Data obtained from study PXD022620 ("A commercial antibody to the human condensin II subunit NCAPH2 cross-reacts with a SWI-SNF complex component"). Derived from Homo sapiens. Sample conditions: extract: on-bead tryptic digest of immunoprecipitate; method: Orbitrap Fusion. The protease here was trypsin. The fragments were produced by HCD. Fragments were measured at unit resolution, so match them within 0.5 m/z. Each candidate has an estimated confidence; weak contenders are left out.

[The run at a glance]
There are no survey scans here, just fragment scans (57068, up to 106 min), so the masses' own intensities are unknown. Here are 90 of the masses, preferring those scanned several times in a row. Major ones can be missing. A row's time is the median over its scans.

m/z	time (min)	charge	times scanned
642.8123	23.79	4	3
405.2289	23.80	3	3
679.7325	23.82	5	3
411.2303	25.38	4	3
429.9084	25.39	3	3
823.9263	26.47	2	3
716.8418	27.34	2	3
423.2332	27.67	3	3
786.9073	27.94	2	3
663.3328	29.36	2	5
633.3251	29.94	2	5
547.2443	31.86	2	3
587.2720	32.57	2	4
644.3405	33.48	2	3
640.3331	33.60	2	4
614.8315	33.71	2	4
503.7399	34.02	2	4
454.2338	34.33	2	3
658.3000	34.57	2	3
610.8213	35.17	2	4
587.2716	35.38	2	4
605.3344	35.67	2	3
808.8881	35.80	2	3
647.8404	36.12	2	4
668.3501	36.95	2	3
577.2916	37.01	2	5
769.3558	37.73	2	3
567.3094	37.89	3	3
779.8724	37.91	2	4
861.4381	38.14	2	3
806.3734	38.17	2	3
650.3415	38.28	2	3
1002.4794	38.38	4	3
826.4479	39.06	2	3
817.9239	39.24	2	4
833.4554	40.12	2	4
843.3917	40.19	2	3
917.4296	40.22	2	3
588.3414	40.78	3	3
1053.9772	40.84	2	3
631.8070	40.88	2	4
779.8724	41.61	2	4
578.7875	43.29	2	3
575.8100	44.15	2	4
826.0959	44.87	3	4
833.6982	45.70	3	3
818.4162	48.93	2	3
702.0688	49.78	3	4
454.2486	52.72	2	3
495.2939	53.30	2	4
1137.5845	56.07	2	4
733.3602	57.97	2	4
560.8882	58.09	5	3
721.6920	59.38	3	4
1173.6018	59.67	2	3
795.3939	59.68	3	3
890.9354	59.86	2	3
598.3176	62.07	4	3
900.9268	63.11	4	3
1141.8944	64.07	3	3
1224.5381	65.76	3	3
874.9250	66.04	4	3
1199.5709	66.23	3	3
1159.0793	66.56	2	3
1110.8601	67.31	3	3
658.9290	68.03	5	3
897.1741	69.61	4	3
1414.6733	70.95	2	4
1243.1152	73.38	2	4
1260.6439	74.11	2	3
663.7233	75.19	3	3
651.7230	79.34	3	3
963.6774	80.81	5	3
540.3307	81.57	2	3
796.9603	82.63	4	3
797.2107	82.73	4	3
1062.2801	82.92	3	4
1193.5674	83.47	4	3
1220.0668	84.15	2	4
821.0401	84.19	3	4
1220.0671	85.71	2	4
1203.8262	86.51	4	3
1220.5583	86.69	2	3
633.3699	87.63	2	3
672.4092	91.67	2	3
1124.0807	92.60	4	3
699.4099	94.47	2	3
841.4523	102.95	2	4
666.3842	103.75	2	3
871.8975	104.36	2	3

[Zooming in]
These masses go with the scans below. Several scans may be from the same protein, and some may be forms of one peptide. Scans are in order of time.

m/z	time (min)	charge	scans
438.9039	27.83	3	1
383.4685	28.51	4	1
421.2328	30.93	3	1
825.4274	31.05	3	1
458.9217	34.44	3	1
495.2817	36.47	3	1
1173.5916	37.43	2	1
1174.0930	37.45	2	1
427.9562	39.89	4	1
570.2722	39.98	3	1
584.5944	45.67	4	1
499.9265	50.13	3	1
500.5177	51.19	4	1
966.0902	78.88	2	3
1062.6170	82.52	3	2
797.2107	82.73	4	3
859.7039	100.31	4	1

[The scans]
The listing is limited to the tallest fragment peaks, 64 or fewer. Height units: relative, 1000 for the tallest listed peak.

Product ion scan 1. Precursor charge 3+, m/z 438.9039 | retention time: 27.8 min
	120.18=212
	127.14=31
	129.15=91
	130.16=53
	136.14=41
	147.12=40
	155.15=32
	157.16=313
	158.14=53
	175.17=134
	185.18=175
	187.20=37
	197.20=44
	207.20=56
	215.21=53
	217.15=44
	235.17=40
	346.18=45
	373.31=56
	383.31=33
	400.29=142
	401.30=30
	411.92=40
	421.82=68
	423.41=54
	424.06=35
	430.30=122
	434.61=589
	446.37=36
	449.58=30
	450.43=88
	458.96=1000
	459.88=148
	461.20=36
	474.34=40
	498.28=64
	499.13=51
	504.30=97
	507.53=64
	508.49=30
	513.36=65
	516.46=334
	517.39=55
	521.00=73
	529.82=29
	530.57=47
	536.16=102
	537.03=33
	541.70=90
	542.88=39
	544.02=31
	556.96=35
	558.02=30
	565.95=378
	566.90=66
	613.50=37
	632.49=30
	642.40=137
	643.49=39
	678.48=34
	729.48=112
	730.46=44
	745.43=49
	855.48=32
Candidate sequences: {"ALVDGPCTQVRR": "90%"}
From: Large ribosomal subunit protein eL14 (RPL14, P50914)
Peaks accounted for: a2 or y1-H2O 157.16, y1 175.17, b2 185.18, y3 or y7²⁺ 430.30, b9-H2O²⁺ 434.61, y8²⁺ 458.96, y9²⁺ 516.46, y10²⁺ 565.95, y5-NH3 642.40, y5-NH3+i 643.49

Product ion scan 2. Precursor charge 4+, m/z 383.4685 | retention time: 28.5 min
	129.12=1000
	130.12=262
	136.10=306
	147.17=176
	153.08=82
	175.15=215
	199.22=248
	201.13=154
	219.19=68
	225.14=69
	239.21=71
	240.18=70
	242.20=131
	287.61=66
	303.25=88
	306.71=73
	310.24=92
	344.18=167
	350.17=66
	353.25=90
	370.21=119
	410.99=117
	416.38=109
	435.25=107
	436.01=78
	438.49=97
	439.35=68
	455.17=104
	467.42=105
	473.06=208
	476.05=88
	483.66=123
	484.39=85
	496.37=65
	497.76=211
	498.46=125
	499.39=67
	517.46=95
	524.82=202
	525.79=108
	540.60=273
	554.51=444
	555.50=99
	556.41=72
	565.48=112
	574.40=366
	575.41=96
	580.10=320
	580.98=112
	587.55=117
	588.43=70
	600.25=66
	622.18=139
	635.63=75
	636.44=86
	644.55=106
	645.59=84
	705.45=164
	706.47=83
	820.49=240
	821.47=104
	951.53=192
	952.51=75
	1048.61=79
Candidate sequences: {"IIKQPMDMGTIKR": "99%"}
From: Bromodomain-containing protein 2 (BRD2, P25440)
Peaks accounted for: y1 175.15, a2 199.22, b4²⁺ 242.20, y2 303.25, y9³⁺ 350.17, y6²⁺ 353.25, y7²⁺ 410.99, y3 416.38, y4 517.46, y9²⁺ 524.82, y5 574.40, y5+i 575.41, y10-H2O²⁺ 580.10, y6 705.45, y6+i 706.47, y7 820.49, y7+i 821.47, y8 951.53, y8+i 952.51, y9 1048.61

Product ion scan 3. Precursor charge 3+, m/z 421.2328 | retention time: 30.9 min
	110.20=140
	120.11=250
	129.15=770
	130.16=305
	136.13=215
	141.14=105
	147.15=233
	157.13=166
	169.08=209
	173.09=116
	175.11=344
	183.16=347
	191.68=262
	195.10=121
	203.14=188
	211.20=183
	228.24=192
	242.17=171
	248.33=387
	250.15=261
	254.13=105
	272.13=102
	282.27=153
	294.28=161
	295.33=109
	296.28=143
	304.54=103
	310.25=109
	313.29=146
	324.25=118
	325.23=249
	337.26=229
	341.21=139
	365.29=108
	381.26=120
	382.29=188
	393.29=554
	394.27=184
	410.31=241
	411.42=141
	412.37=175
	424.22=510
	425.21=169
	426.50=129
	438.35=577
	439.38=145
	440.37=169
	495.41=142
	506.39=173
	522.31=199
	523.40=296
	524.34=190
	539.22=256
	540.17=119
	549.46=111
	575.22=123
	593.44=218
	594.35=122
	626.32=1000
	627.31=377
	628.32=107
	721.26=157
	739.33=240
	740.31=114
Candidate sequences: {"LKAPILSDSSCK": "90%"}
From: Serine protease 1 (PRSS1, P00760, Bos taurus), a common contaminant
Peaks accounted for: y1-H2O 129.15, y1 147.15, b3²⁺ 157.13, b2 242.17, y2 250.15, b3-NH3 296.28, b3 313.29, y3 337.26, b4-NH3 393.29, b4-NH3+i 394.27, b4 410.31, y4 424.22, y4+i 425.21, a5 495.41, b5-NH3 506.39, b5 523.40, y5 539.22, y5+i 540.17, y6 626.32, y6+i 627.31, y7 739.33, y7+i 740.31

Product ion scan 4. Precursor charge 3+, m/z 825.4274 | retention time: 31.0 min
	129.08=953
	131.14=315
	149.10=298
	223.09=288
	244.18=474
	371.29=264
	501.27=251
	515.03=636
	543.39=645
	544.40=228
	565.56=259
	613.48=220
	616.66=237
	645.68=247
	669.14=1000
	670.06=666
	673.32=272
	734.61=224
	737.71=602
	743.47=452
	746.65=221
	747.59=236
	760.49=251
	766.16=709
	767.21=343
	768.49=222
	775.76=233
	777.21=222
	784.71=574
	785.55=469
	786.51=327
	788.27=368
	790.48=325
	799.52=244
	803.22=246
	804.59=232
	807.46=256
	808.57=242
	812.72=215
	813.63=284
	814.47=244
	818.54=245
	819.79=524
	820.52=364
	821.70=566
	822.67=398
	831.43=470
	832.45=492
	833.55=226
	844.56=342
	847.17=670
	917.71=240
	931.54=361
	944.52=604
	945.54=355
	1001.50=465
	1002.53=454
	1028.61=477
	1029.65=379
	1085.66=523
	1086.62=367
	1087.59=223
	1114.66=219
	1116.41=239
Candidate sequences: {"KASGSGGGSAALGPSGFGPSGGSGTKLPK": "90%"}
From: Bromodomain-containing protein 2 (BRD2, P25440)
Peaks accounted for: y1-H2O 129.08, y2 244.18, b13²⁺ 501.27, y11²⁺ 515.03, y14²⁺ 645.68, y16²⁺ 737.71, b10 760.49, y17²⁺ 766.16, y18-H2O²⁺ 813.63, parent-H2O³⁺ 819.79, b11 831.43, y9 844.56, y10 931.54, b12 944.52, b12+i 945.54, b13 1001.50, y11 1028.61, y11+i 1029.65, y12 1085.66, y12+i 1086.62, b27²⁺ 1116.41

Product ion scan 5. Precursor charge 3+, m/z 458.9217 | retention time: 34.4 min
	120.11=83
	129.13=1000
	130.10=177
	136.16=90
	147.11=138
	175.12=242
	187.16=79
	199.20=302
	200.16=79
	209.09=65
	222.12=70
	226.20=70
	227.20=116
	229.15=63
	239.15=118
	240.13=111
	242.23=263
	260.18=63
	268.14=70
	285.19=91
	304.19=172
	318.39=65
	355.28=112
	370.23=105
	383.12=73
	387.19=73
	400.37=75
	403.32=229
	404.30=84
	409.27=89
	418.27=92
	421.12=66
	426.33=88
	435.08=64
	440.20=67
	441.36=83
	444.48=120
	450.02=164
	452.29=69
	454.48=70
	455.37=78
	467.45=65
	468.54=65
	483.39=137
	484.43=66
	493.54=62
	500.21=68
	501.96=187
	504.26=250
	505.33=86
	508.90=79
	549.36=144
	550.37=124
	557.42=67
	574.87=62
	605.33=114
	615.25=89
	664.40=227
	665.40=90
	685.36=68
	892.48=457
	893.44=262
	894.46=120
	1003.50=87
Against scan 2, the neutral mass is about 156.10 Da lighter. Shifted by that mass: that scan's y2 to 147.11 (y1 here), y3 to 260.18 (y2 here), y5 to 418.27 (y4 here), y6 to 549.36 (y5 here), y7 to 664.40 (y6 here).
Candidate sequences: {"IIKQPMDMGTIK": "99%"}
From: Bromodomain-containing protein 2 (BRD2, P25440)
Peaks accounted for: y1-H2O 129.13, y1 147.11, a2 199.20, b2 227.20, y2-H2O or b4²⁺ 242.23, y2 260.18, b3 355.28, y4-H2O 400.37, y4 418.27, a4 455.37, b4 483.39, y9-H2O²⁺ 501.96, y5 549.36, y10²⁺ 574.87, b11²⁺ 615.25, y6 664.40, y6+i 665.40, y8 892.48, y8+i 893.44, y9-NH3 1003.50

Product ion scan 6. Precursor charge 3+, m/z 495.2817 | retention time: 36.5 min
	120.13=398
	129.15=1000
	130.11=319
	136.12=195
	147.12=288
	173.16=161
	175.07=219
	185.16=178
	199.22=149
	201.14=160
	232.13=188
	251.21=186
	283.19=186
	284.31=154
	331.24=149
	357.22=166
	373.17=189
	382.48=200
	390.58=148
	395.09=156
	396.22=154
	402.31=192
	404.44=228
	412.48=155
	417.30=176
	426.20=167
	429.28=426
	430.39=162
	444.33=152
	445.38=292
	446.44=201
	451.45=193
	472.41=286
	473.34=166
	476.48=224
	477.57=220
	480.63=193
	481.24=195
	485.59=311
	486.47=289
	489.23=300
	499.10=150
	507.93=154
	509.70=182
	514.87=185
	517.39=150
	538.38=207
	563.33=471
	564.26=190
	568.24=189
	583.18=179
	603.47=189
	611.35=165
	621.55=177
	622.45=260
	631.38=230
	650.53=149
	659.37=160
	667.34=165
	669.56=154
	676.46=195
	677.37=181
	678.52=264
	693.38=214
Candidate sequences: {"KLLDNSHLPATFK": "98%"}
From: Retinoic acid-induced protein 1 (RAI1, Q7Z5J4)
Peaks accounted for: imm(F) 120.13, y1-H2O 129.15, y1 147.12, y3 395.09, y9²⁺ 507.93, y5 563.33, y5+i 564.26, b12²⁺ or y12-H2O²⁺ 669.56, y6 676.46, y12²⁺ 678.52

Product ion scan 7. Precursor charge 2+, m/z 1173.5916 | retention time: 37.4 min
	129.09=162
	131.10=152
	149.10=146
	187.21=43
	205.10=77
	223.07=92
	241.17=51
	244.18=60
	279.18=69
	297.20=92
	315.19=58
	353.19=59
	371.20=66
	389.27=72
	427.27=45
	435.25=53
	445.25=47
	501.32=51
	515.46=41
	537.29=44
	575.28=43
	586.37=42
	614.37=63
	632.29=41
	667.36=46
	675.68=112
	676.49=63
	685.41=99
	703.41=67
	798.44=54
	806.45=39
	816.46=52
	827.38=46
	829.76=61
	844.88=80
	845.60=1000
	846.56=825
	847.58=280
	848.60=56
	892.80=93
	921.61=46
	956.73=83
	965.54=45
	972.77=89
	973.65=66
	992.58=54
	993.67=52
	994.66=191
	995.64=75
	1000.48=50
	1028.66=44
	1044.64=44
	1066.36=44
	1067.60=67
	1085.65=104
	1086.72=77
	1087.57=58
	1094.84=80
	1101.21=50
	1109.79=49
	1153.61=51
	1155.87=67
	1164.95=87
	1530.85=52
Against scan 4, this peptide measures about 128.09 Da lighter. The peaks in common include that scan's y2, y11 and y12. Moved by the same mass: scan 4's b10 to 632.29 (b9 here), b11 to 703.41 (b10 here), b12 to 816.46 (b11 here).
Candidate sequences: {"ASGSGGGSAALGPSGFGPSGGSGTKLPK": "90%"}
From: Bromodomain-containing protein 2 (BRD2, P25440)
Peaks accounted for: y1-H2O 129.09, a2 131.10, y2 244.18, a6 389.27, y5 586.37, b9-H2O 614.37, b9 632.29, b10-H2O 685.41, b10 703.41, b11-H2O 798.44, b11 816.46, y9-NH3 827.38, a12 845.60, y22-H2O²⁺ 956.73, y22²⁺ 965.54, y11 1028.66, y12-H2O 1067.60, y12 1085.65, y12+i 1086.72, y26²⁺ 1094.84, y17 1530.85

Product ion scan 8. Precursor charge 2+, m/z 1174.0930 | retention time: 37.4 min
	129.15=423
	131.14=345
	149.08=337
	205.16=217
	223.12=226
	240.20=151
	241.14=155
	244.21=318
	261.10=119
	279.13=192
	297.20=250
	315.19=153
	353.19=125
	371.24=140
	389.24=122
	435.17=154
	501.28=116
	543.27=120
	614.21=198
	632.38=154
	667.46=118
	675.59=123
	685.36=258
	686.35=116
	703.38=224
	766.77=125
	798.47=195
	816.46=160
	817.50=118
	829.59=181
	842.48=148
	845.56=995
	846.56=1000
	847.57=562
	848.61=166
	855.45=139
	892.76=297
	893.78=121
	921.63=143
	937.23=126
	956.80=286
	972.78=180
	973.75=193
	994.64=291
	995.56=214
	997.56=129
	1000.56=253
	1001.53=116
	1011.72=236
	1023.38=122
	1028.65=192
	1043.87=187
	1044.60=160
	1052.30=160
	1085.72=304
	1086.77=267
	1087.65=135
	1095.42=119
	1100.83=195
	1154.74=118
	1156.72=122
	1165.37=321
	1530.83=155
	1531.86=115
Candidate sequences: {"ASGSGGGSAALGPSGFGPSGGSGTKLPK isolated at M+1": "90%"}
From: Bromodomain-containing protein 2 (BRD2, P25440)
Peaks accounted for: y1-H2O 129.15, a2 131.14, y2 244.21, a6 389.24, b8-H2O 543.27, b9-H2O 614.21, b9 632.38, b10-H2O 685.36, b10-H2O+i 686.35, b10 703.38, b11-H2O 798.47, b11 816.46, a12 845.56, b12-H2O 855.45, y21²⁺ 937.23, y11 1028.65, b26²⁺ 1052.30, y12 1085.72, b27²⁺ 1100.83, y17 1530.83, y17+i 1531.86

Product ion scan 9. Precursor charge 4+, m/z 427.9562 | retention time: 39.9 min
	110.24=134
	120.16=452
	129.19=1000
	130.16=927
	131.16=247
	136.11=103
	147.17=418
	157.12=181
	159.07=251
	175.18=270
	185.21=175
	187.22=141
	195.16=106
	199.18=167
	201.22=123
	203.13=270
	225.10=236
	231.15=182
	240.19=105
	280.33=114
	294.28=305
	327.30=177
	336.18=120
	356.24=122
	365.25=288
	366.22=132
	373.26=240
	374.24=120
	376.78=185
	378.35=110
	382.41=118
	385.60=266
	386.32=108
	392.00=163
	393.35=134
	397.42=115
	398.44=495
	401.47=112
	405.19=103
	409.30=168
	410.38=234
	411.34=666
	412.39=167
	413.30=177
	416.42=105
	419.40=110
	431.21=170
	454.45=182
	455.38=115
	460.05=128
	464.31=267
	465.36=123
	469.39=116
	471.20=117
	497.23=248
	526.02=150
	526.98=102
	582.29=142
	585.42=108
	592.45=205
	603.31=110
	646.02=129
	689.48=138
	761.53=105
Candidate sequences: {"TTESHMDWEKVAFK": "99%"}
From: Nucleolar transcription factor 1 (UBTF, P17480)
Peaks accounted for: imm(H) 110.24, imm(F) 120.16, y1-H2O 129.19, y1 147.17, imm(W) 159.07, a2 175.18, b2 203.13, y2 294.28, y3 365.25, y7²⁺ 454.45, y4 464.31, y5 592.45, y10²⁺ 646.02, y11²⁺ 689.48

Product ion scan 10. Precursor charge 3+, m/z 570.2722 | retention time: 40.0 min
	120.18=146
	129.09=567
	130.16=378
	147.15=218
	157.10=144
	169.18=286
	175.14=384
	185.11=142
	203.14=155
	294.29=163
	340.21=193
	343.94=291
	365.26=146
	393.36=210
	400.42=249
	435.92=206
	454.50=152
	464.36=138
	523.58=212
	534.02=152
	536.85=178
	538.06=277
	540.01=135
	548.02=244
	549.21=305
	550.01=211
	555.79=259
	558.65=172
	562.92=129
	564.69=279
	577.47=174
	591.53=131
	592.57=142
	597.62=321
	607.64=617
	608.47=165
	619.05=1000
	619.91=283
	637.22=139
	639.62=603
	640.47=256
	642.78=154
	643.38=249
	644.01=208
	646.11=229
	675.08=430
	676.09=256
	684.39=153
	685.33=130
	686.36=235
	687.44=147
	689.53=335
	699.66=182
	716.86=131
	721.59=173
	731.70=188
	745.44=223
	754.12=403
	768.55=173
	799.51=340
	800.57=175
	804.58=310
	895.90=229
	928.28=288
The same neutral mass as scan 9, at another charge and at about the same time. Shared peaks include that scan's y1, y2, y3, y4, y5, y7²⁺, y10²⁺ and y11²⁺.
Candidate sequences: {"TTESHMDWEKVAFK": "99%"}
From: Nucleolar transcription factor 1 (UBTF, P17480)
Peaks accounted for: imm(F) 120.18, y1-H2O 129.09, y1 147.15, a2 175.14, b2-H2O 185.11, b2 203.14, y2 294.29, y3 365.26, y7²⁺ 454.50, y4 464.36, y13³⁺ 536.85, y9²⁺ 577.47, y5 592.57, y10²⁺ 646.11, y11²⁺ 689.53, y6 721.59, y12²⁺ 754.12, y13²⁺ 804.58

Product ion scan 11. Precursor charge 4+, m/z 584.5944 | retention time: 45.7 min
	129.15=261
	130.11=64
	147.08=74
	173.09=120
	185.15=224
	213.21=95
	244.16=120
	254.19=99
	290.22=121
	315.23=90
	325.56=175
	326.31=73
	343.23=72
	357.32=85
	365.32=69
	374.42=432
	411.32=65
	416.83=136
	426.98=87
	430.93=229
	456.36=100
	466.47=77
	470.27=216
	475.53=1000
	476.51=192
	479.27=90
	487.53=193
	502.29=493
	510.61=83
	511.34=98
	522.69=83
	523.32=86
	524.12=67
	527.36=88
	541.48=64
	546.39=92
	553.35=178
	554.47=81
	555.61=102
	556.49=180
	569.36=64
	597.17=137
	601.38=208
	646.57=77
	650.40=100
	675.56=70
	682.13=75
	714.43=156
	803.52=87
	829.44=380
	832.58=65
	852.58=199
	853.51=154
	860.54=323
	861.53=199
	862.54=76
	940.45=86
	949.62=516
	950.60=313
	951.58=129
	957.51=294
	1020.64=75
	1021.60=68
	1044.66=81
Candidate sequences: {"SLHSAGPPLLAVTAAPPAQPLAKK": "99%"}
From: Bromodomain-containing protein 2 (BRD2, P25440)
Peaks accounted for: y1-H2O 129.15, y1 147.08, a2 173.09, b4²⁺ 213.21, b8²⁺ 374.42, y8²⁺ 426.98, b9²⁺ 430.93, y9²⁺ 475.53, b10²⁺ 487.53, y11²⁺ 546.39, b6 553.35, b6+i 554.47, y5 556.49, y12²⁺ 597.17, y13²⁺ 646.57, b7 650.40, y14²⁺ 682.13, a9 832.58, y8 852.58, b9 860.54, b9+i 861.53, y9 949.62, y9+i 950.60, y10 1020.64, b11 1044.66

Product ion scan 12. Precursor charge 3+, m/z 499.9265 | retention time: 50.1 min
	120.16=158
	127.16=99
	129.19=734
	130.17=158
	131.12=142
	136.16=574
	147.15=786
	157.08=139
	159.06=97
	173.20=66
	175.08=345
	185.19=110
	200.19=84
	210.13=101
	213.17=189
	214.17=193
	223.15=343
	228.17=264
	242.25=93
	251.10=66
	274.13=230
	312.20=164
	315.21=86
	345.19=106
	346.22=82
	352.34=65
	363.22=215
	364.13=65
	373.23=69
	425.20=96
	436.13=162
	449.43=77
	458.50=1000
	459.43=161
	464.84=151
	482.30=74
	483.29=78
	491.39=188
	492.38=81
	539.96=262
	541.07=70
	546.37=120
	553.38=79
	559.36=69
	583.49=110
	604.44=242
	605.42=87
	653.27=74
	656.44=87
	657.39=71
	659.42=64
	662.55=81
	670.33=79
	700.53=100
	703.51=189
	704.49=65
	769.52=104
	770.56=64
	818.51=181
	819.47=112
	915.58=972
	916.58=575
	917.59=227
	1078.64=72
Candidate sequences: {"SSGTSYPDVLKCLK": "90%"}
From: Serine protease 1 (PRSS1, P00760, Bos taurus), a common contaminant
Peaks accounted for: y1-H2O 129.19, imm(Y) 136.16, y1 147.15, b2-H2O 157.08, b2 175.08, b3-H2O 214.17, y2-H2O 242.25, b4-H2O 315.21, y3-H2O 345.19, y6²⁺ 352.34, y3 363.22, y3+i 364.13, y8-H2O²⁺ 449.43, y8²⁺ 458.50, y4 491.39, y4+i 492.38, y9²⁺ 539.96, b11-H2O²⁺ 559.36, y10²⁺ 583.49, y5 604.44, y5+i 605.42, y12²⁺ 662.55, y6 703.51, y6+i 704.49, y7 818.51, y7+i 819.47, y8 915.58, y8+i 916.58, y9 1078.64

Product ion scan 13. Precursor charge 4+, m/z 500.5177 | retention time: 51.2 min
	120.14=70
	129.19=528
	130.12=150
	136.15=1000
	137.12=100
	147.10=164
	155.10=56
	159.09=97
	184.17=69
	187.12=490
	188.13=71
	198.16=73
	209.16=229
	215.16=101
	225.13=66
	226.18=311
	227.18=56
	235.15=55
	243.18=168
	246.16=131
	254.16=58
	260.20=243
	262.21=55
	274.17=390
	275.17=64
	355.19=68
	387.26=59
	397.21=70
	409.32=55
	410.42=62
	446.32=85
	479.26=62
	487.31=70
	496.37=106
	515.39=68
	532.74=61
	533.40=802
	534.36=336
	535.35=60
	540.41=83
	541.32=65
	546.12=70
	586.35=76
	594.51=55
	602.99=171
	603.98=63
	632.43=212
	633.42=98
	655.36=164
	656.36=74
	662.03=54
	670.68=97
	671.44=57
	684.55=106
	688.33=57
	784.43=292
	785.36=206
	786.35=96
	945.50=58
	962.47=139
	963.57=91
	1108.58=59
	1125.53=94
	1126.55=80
Candidate sequences: {"NKPGVYTKVCNYVSWIK": "90%"}
From: Serine protease 1 (PRSS1, P00760, Bos taurus), a common contaminant
Peaks accounted for: y1-H2O 129.19, imm(Y) 136.15, y1 147.10, imm(W) 159.09, a2 215.16, b2-H2O 225.13, b2-NH3 226.18, b2 243.18, y2 260.20, b4 397.21, y3 446.32, b5-NH3 479.26, b5 496.37, y4-H2O 515.39, y4 533.40, y4+i 534.36, b11²⁺ 602.99, y5 632.43, y5+i 633.42, y11-H2O²⁺ 662.03, b12²⁺ 684.55

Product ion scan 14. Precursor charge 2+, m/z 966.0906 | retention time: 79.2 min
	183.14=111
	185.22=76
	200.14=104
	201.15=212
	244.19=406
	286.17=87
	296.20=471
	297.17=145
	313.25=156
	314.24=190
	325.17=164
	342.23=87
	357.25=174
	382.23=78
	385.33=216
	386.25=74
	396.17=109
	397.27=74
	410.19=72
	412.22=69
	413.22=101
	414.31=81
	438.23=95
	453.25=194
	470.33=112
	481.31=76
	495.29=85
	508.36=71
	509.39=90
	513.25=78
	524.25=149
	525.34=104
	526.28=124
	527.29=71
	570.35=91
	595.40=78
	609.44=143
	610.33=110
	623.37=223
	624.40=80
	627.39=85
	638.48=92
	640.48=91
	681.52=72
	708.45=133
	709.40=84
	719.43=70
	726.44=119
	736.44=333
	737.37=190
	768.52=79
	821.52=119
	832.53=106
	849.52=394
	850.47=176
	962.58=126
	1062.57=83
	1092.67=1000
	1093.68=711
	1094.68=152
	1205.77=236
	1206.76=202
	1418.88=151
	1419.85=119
Candidate sequences: {"VTIAQGGVLPNIQAVLLPK": "99%"}
From: Histone H2A type 2-A (H2AC18, Q6FI13) (or a close relative)
Peaks accounted for: b2-H2O 183.14, b2 201.15, y2 244.19, a3 286.17, b3-H2O 296.20, b3 314.24, y3 357.25, b4 385.33, b4+i 386.25, y4-NH3 453.25, y4 470.33, b5-H2O 495.29, b5 513.25, b6 570.35, b7-H2O 609.44, y6-NH3 623.37, y6-NH3+i 624.40, b7 627.39, y6 640.48, y13²⁺ 681.52, b8-H2O 708.45, b8 726.44, y7 768.52, b9-H2O 821.52, y10 1092.67, y10+i 1093.68, y11 1205.77, y11+i 1206.76, y14 1418.88, y14+i 1419.85

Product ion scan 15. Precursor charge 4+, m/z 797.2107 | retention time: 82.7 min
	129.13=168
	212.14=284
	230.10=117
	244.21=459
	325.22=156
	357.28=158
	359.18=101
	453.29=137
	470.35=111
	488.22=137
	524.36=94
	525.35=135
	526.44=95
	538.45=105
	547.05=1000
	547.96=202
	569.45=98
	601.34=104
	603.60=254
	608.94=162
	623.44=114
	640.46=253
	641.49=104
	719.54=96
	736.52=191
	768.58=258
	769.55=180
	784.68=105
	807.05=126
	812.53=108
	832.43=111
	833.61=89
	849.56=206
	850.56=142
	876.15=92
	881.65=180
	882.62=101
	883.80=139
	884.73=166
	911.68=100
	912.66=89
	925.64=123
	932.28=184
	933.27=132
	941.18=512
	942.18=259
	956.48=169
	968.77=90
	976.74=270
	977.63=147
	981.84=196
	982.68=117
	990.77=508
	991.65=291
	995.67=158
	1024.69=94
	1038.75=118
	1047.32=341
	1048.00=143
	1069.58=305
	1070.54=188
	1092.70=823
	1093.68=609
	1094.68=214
Candidate sequences: {"NDEELNKLLGKVTIAQ[+0.9840]GGVLPNIQAVLLPK": "30%", "NDEELNKLLGKVTIAQGGVLPNIQAVLLPK isolated at M+1": "20%", "NDEELNKLLGKVTIAQGGVLPN[+0.9840]IQAVLLPK": "15%", "NDEELN[+0.9840]KLLGKVTIAQGGVLPNIQAVLLPK": "10%"}
From: Histone H2A type 2-A (H2AC18, Q6FI13) (or a close relative), if the peptide is right
Peaks accounted for (top candidate): y1-H2O 129.13, b2-H2O 212.14, b2 230.10, y2 244.21, y3 357.28, b3 359.18, y4-NH3 453.29, y4 470.35, b4 488.22, y10²⁺ or b15³⁺ 547.05, y5 569.45, b5 601.34, y6-NH3 623.44, y6 640.46, y6+i 641.49, y7 768.58, b14²⁺ 784.68, y8 881.65, y8+i 882.62, b16²⁺ 884.73, b18²⁺ 941.18, b8 956.48, b19²⁺ 990.77, y9 995.67, b20-H2O²⁺ 1038.75, b20²⁺ 1047.32, b9 1069.58, b9+i 1070.54, y10 1092.70, y10+i 1093.68

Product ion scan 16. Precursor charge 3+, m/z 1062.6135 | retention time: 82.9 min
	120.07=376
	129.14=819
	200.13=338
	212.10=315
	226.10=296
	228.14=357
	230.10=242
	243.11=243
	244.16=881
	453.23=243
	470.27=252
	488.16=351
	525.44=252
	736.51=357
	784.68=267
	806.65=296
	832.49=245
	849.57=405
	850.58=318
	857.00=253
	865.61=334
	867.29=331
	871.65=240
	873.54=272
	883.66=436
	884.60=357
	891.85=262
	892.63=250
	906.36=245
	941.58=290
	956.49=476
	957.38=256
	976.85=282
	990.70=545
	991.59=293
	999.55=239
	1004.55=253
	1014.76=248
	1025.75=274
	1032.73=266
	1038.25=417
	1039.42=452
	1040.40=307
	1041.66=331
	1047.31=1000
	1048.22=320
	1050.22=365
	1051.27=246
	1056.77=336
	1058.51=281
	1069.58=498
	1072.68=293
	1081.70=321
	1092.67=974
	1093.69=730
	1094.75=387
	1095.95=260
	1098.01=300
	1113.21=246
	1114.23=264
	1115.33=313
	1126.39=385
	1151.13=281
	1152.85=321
Candidate sequences: {"NDEELNKLLGKVTIAQGGVLPNIQAVLLPK isolated at M+1": "45%", "NDEELNKLLGKVTIAQ[+0.9840]GGVLPNIQAVLLPK": "25%", "NDEELNKLLGKVTIAQGGVLPN[+0.9840]IQAVLLPK": "5%"}
From: Histone H2A type 2-A (H2AC18, Q6FI13) (or a close relative), if the peptide is right
Peaks accounted for (top candidate): y1-H2O 129.14, b2-H2O 212.10, y2-H2O 226.10, b2 230.10, y2 244.16, y4-NH3 453.23, y4 470.27, b4 488.16, b14²⁺ 784.68, b23³⁺ 806.65, b8 956.49, b8+i 957.38, b19²⁺ 990.70, b20²⁺ 1047.31, y21²⁺ 1058.51, b9 1069.58, y10 1092.67, y10+i 1093.69, y22²⁺ 1115.33, b22²⁺ 1152.85

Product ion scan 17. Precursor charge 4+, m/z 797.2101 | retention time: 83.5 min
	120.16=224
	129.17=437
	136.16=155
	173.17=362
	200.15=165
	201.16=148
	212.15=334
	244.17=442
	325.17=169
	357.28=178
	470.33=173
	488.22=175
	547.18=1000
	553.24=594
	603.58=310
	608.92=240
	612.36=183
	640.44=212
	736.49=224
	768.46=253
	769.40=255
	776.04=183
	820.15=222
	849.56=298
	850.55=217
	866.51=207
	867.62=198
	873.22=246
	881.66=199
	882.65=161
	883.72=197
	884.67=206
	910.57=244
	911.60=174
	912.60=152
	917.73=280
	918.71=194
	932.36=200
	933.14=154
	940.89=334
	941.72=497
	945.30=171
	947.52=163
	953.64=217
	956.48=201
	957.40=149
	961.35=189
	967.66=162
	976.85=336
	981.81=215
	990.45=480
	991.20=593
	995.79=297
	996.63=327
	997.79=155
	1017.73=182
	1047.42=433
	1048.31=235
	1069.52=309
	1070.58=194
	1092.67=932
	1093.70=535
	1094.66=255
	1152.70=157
Against scan 14, the neutral mass is about 1254.64 Da heavier. Recurring here: scan 14's y2, y3, y4, y6 and y7.
Candidate sequences: {"NDEELNKLLGKVTIAQGGVLPN[+0.9840]IQAVLLPK": "55%", "NDEELNKLLGKVTIAQGGVLPNIQ[+0.9840]AVLLPK": "30%", "NDEELNKLLGKVTIAQ[+0.9840]GGVLPNIQAVLLPK": "5%"}
The site of the modification is ambiguous.
From: Histone H2A type 2-A (H2AC18, Q6FI13) (or a close relative)
Peaks accounted for (top candidate): y1-H2O 129.17, y2 244.17, y3 357.28, y4 470.33, b4 488.22, y6 640.44, y7 768.46, b22³⁺ 769.40, b15²⁺ 820.15, y17²⁺ 866.51, y8 881.66, b18²⁺ 940.89, b8 956.48, b8+i 957.40, b19²⁺ 990.45, y9 996.63, y9+i 997.79, b20²⁺ 1047.42, b9 1069.52, b9+i 1070.58, y10 1093.70, y10+i 1094.66

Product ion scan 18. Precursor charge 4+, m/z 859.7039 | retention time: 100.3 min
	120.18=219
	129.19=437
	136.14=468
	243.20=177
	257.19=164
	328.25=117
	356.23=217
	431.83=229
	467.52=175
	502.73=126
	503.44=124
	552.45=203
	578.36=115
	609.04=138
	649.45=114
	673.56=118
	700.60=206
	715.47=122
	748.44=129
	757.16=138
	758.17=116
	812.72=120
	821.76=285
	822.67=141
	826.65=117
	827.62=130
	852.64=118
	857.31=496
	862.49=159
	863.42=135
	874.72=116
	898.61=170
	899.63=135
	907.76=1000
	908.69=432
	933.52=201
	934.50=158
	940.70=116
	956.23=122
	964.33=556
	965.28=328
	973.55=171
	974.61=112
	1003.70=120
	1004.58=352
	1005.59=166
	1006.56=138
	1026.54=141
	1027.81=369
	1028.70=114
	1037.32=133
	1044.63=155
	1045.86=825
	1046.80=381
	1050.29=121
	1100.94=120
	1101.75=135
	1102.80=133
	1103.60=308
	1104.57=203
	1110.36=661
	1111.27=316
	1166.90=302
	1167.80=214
Candidate sequences: {"VGAGAPVYM[+15.9949]AAVLEYLTAEILELAGNAARDNKK isolated at M+1": "15%", "VGAGAPVYM[+15.9949]AAVLEYLTAEILELAGN[+0.9840]AARDNKK": "10%", "VGAGAPVYM[+15.9949]AAVLEYLTAEILELAGNAARDN[+0.9840]KK": "5%"}
From: Histone H2A type 2-A (H2AC18, Q6FI13) (or a close relative), if the peptide is right
Peaks accounted for (top candidate): a2 or y1-H2O 129.19, imm(Y) 136.14, a4 or y2-H2O 257.19, a5 328.25, b5 356.23, b7 552.45, y13²⁺ 700.60, b8 715.47, y14²⁺ 757.16, y16²⁺ 857.31, b9 862.49, y17-H2O²⁺ or y8-H2O 898.61, y17²⁺ 907.76, b10 933.52, y18²⁺ 964.33, y9 973.55, y9+i 974.61, b11 1004.58, b11+i 1005.59, y10 1044.63, y19²⁺ 1045.86, b12 1103.60, b12+i 1104.57, y20²⁺ 1110.36, y21²⁺ 1166.90

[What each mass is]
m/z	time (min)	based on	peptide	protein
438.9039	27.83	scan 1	ALVDGPCTQVRR	RPL14
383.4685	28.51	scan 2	IIKQPMDMGTIKR	BRD2
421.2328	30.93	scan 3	LKAPILSDSSCK	PRSS1 of Bos taurus, a contaminant
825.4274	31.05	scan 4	KASGSGGGSAALGPSGFGPSGGSGTKLPK	BRD2
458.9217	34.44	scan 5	IIKQPMDMGTIK	BRD2
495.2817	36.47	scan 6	KLLDNSHLPATFK	RAI1
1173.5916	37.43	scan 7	ASGSGGGSAALGPSGFGPSGGSGTKLPK	BRD2
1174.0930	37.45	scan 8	ASGSGGGSAALGPSGFGPSGGSGTKLPK isolated at M+1	BRD2
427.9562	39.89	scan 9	TTESHMDWEKVAFK	UBTF
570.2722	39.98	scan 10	TTESHMDWEKVAFK	UBTF
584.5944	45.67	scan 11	SLHSAGPPLLAVTAAPPAQPLAKK	BRD2
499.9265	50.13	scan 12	SSGTSYPDVLKCLK	PRSS1 of Bos taurus, a contaminant
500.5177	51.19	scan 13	NKPGVYTKVCNYVSWIK	PRSS1 of Bos taurus, a contaminant
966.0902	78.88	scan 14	VTIAQGGVLPNIQAVLLPK	H2AC18 (or a close relative)
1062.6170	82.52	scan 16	NDEELNKLLGKVTIAQGGVLPNIQAVLLPK isolated at M+1 (only a guess)	H2AC18 (or a close relative), if the peptide is right
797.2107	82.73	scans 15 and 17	NDEELNKLLGKVTIAQGGVLPN[+0.9840]IQAVLLPK (site uncertain)	H2AC18 (or a close relative)
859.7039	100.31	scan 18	VGAGAPVYM[+15.9949]AAVLEYLTAEILELAGNAARDNKK isolated at M+1 (only a guess)	H2AC18 (or a close relative), if the peptide is right

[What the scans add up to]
- Scans 2, 4, 5, 7, 8 and 11: 5 peptides of Bromodomain-containing protein 2 (BRD2, P25440). These scans cover residues 116-128, 253-276 and 589-617 of its 801 residues.
- Scans 3, 12 and 13: 3 peptides of Serine protease 1 (PRSS1, P00760, Bos taurus), a common contaminant. These scans cover residues 149-172 and 224-240 of its 246 residues.
- Scans 14 and 17: 2 peptides of Histone H2A type 2-A (H2AC18, Q6FI13). These scans cover residues 90-119 of its 130 residues. Each could also come from a close relative. Scans 15, 16 and 18 may belong here too.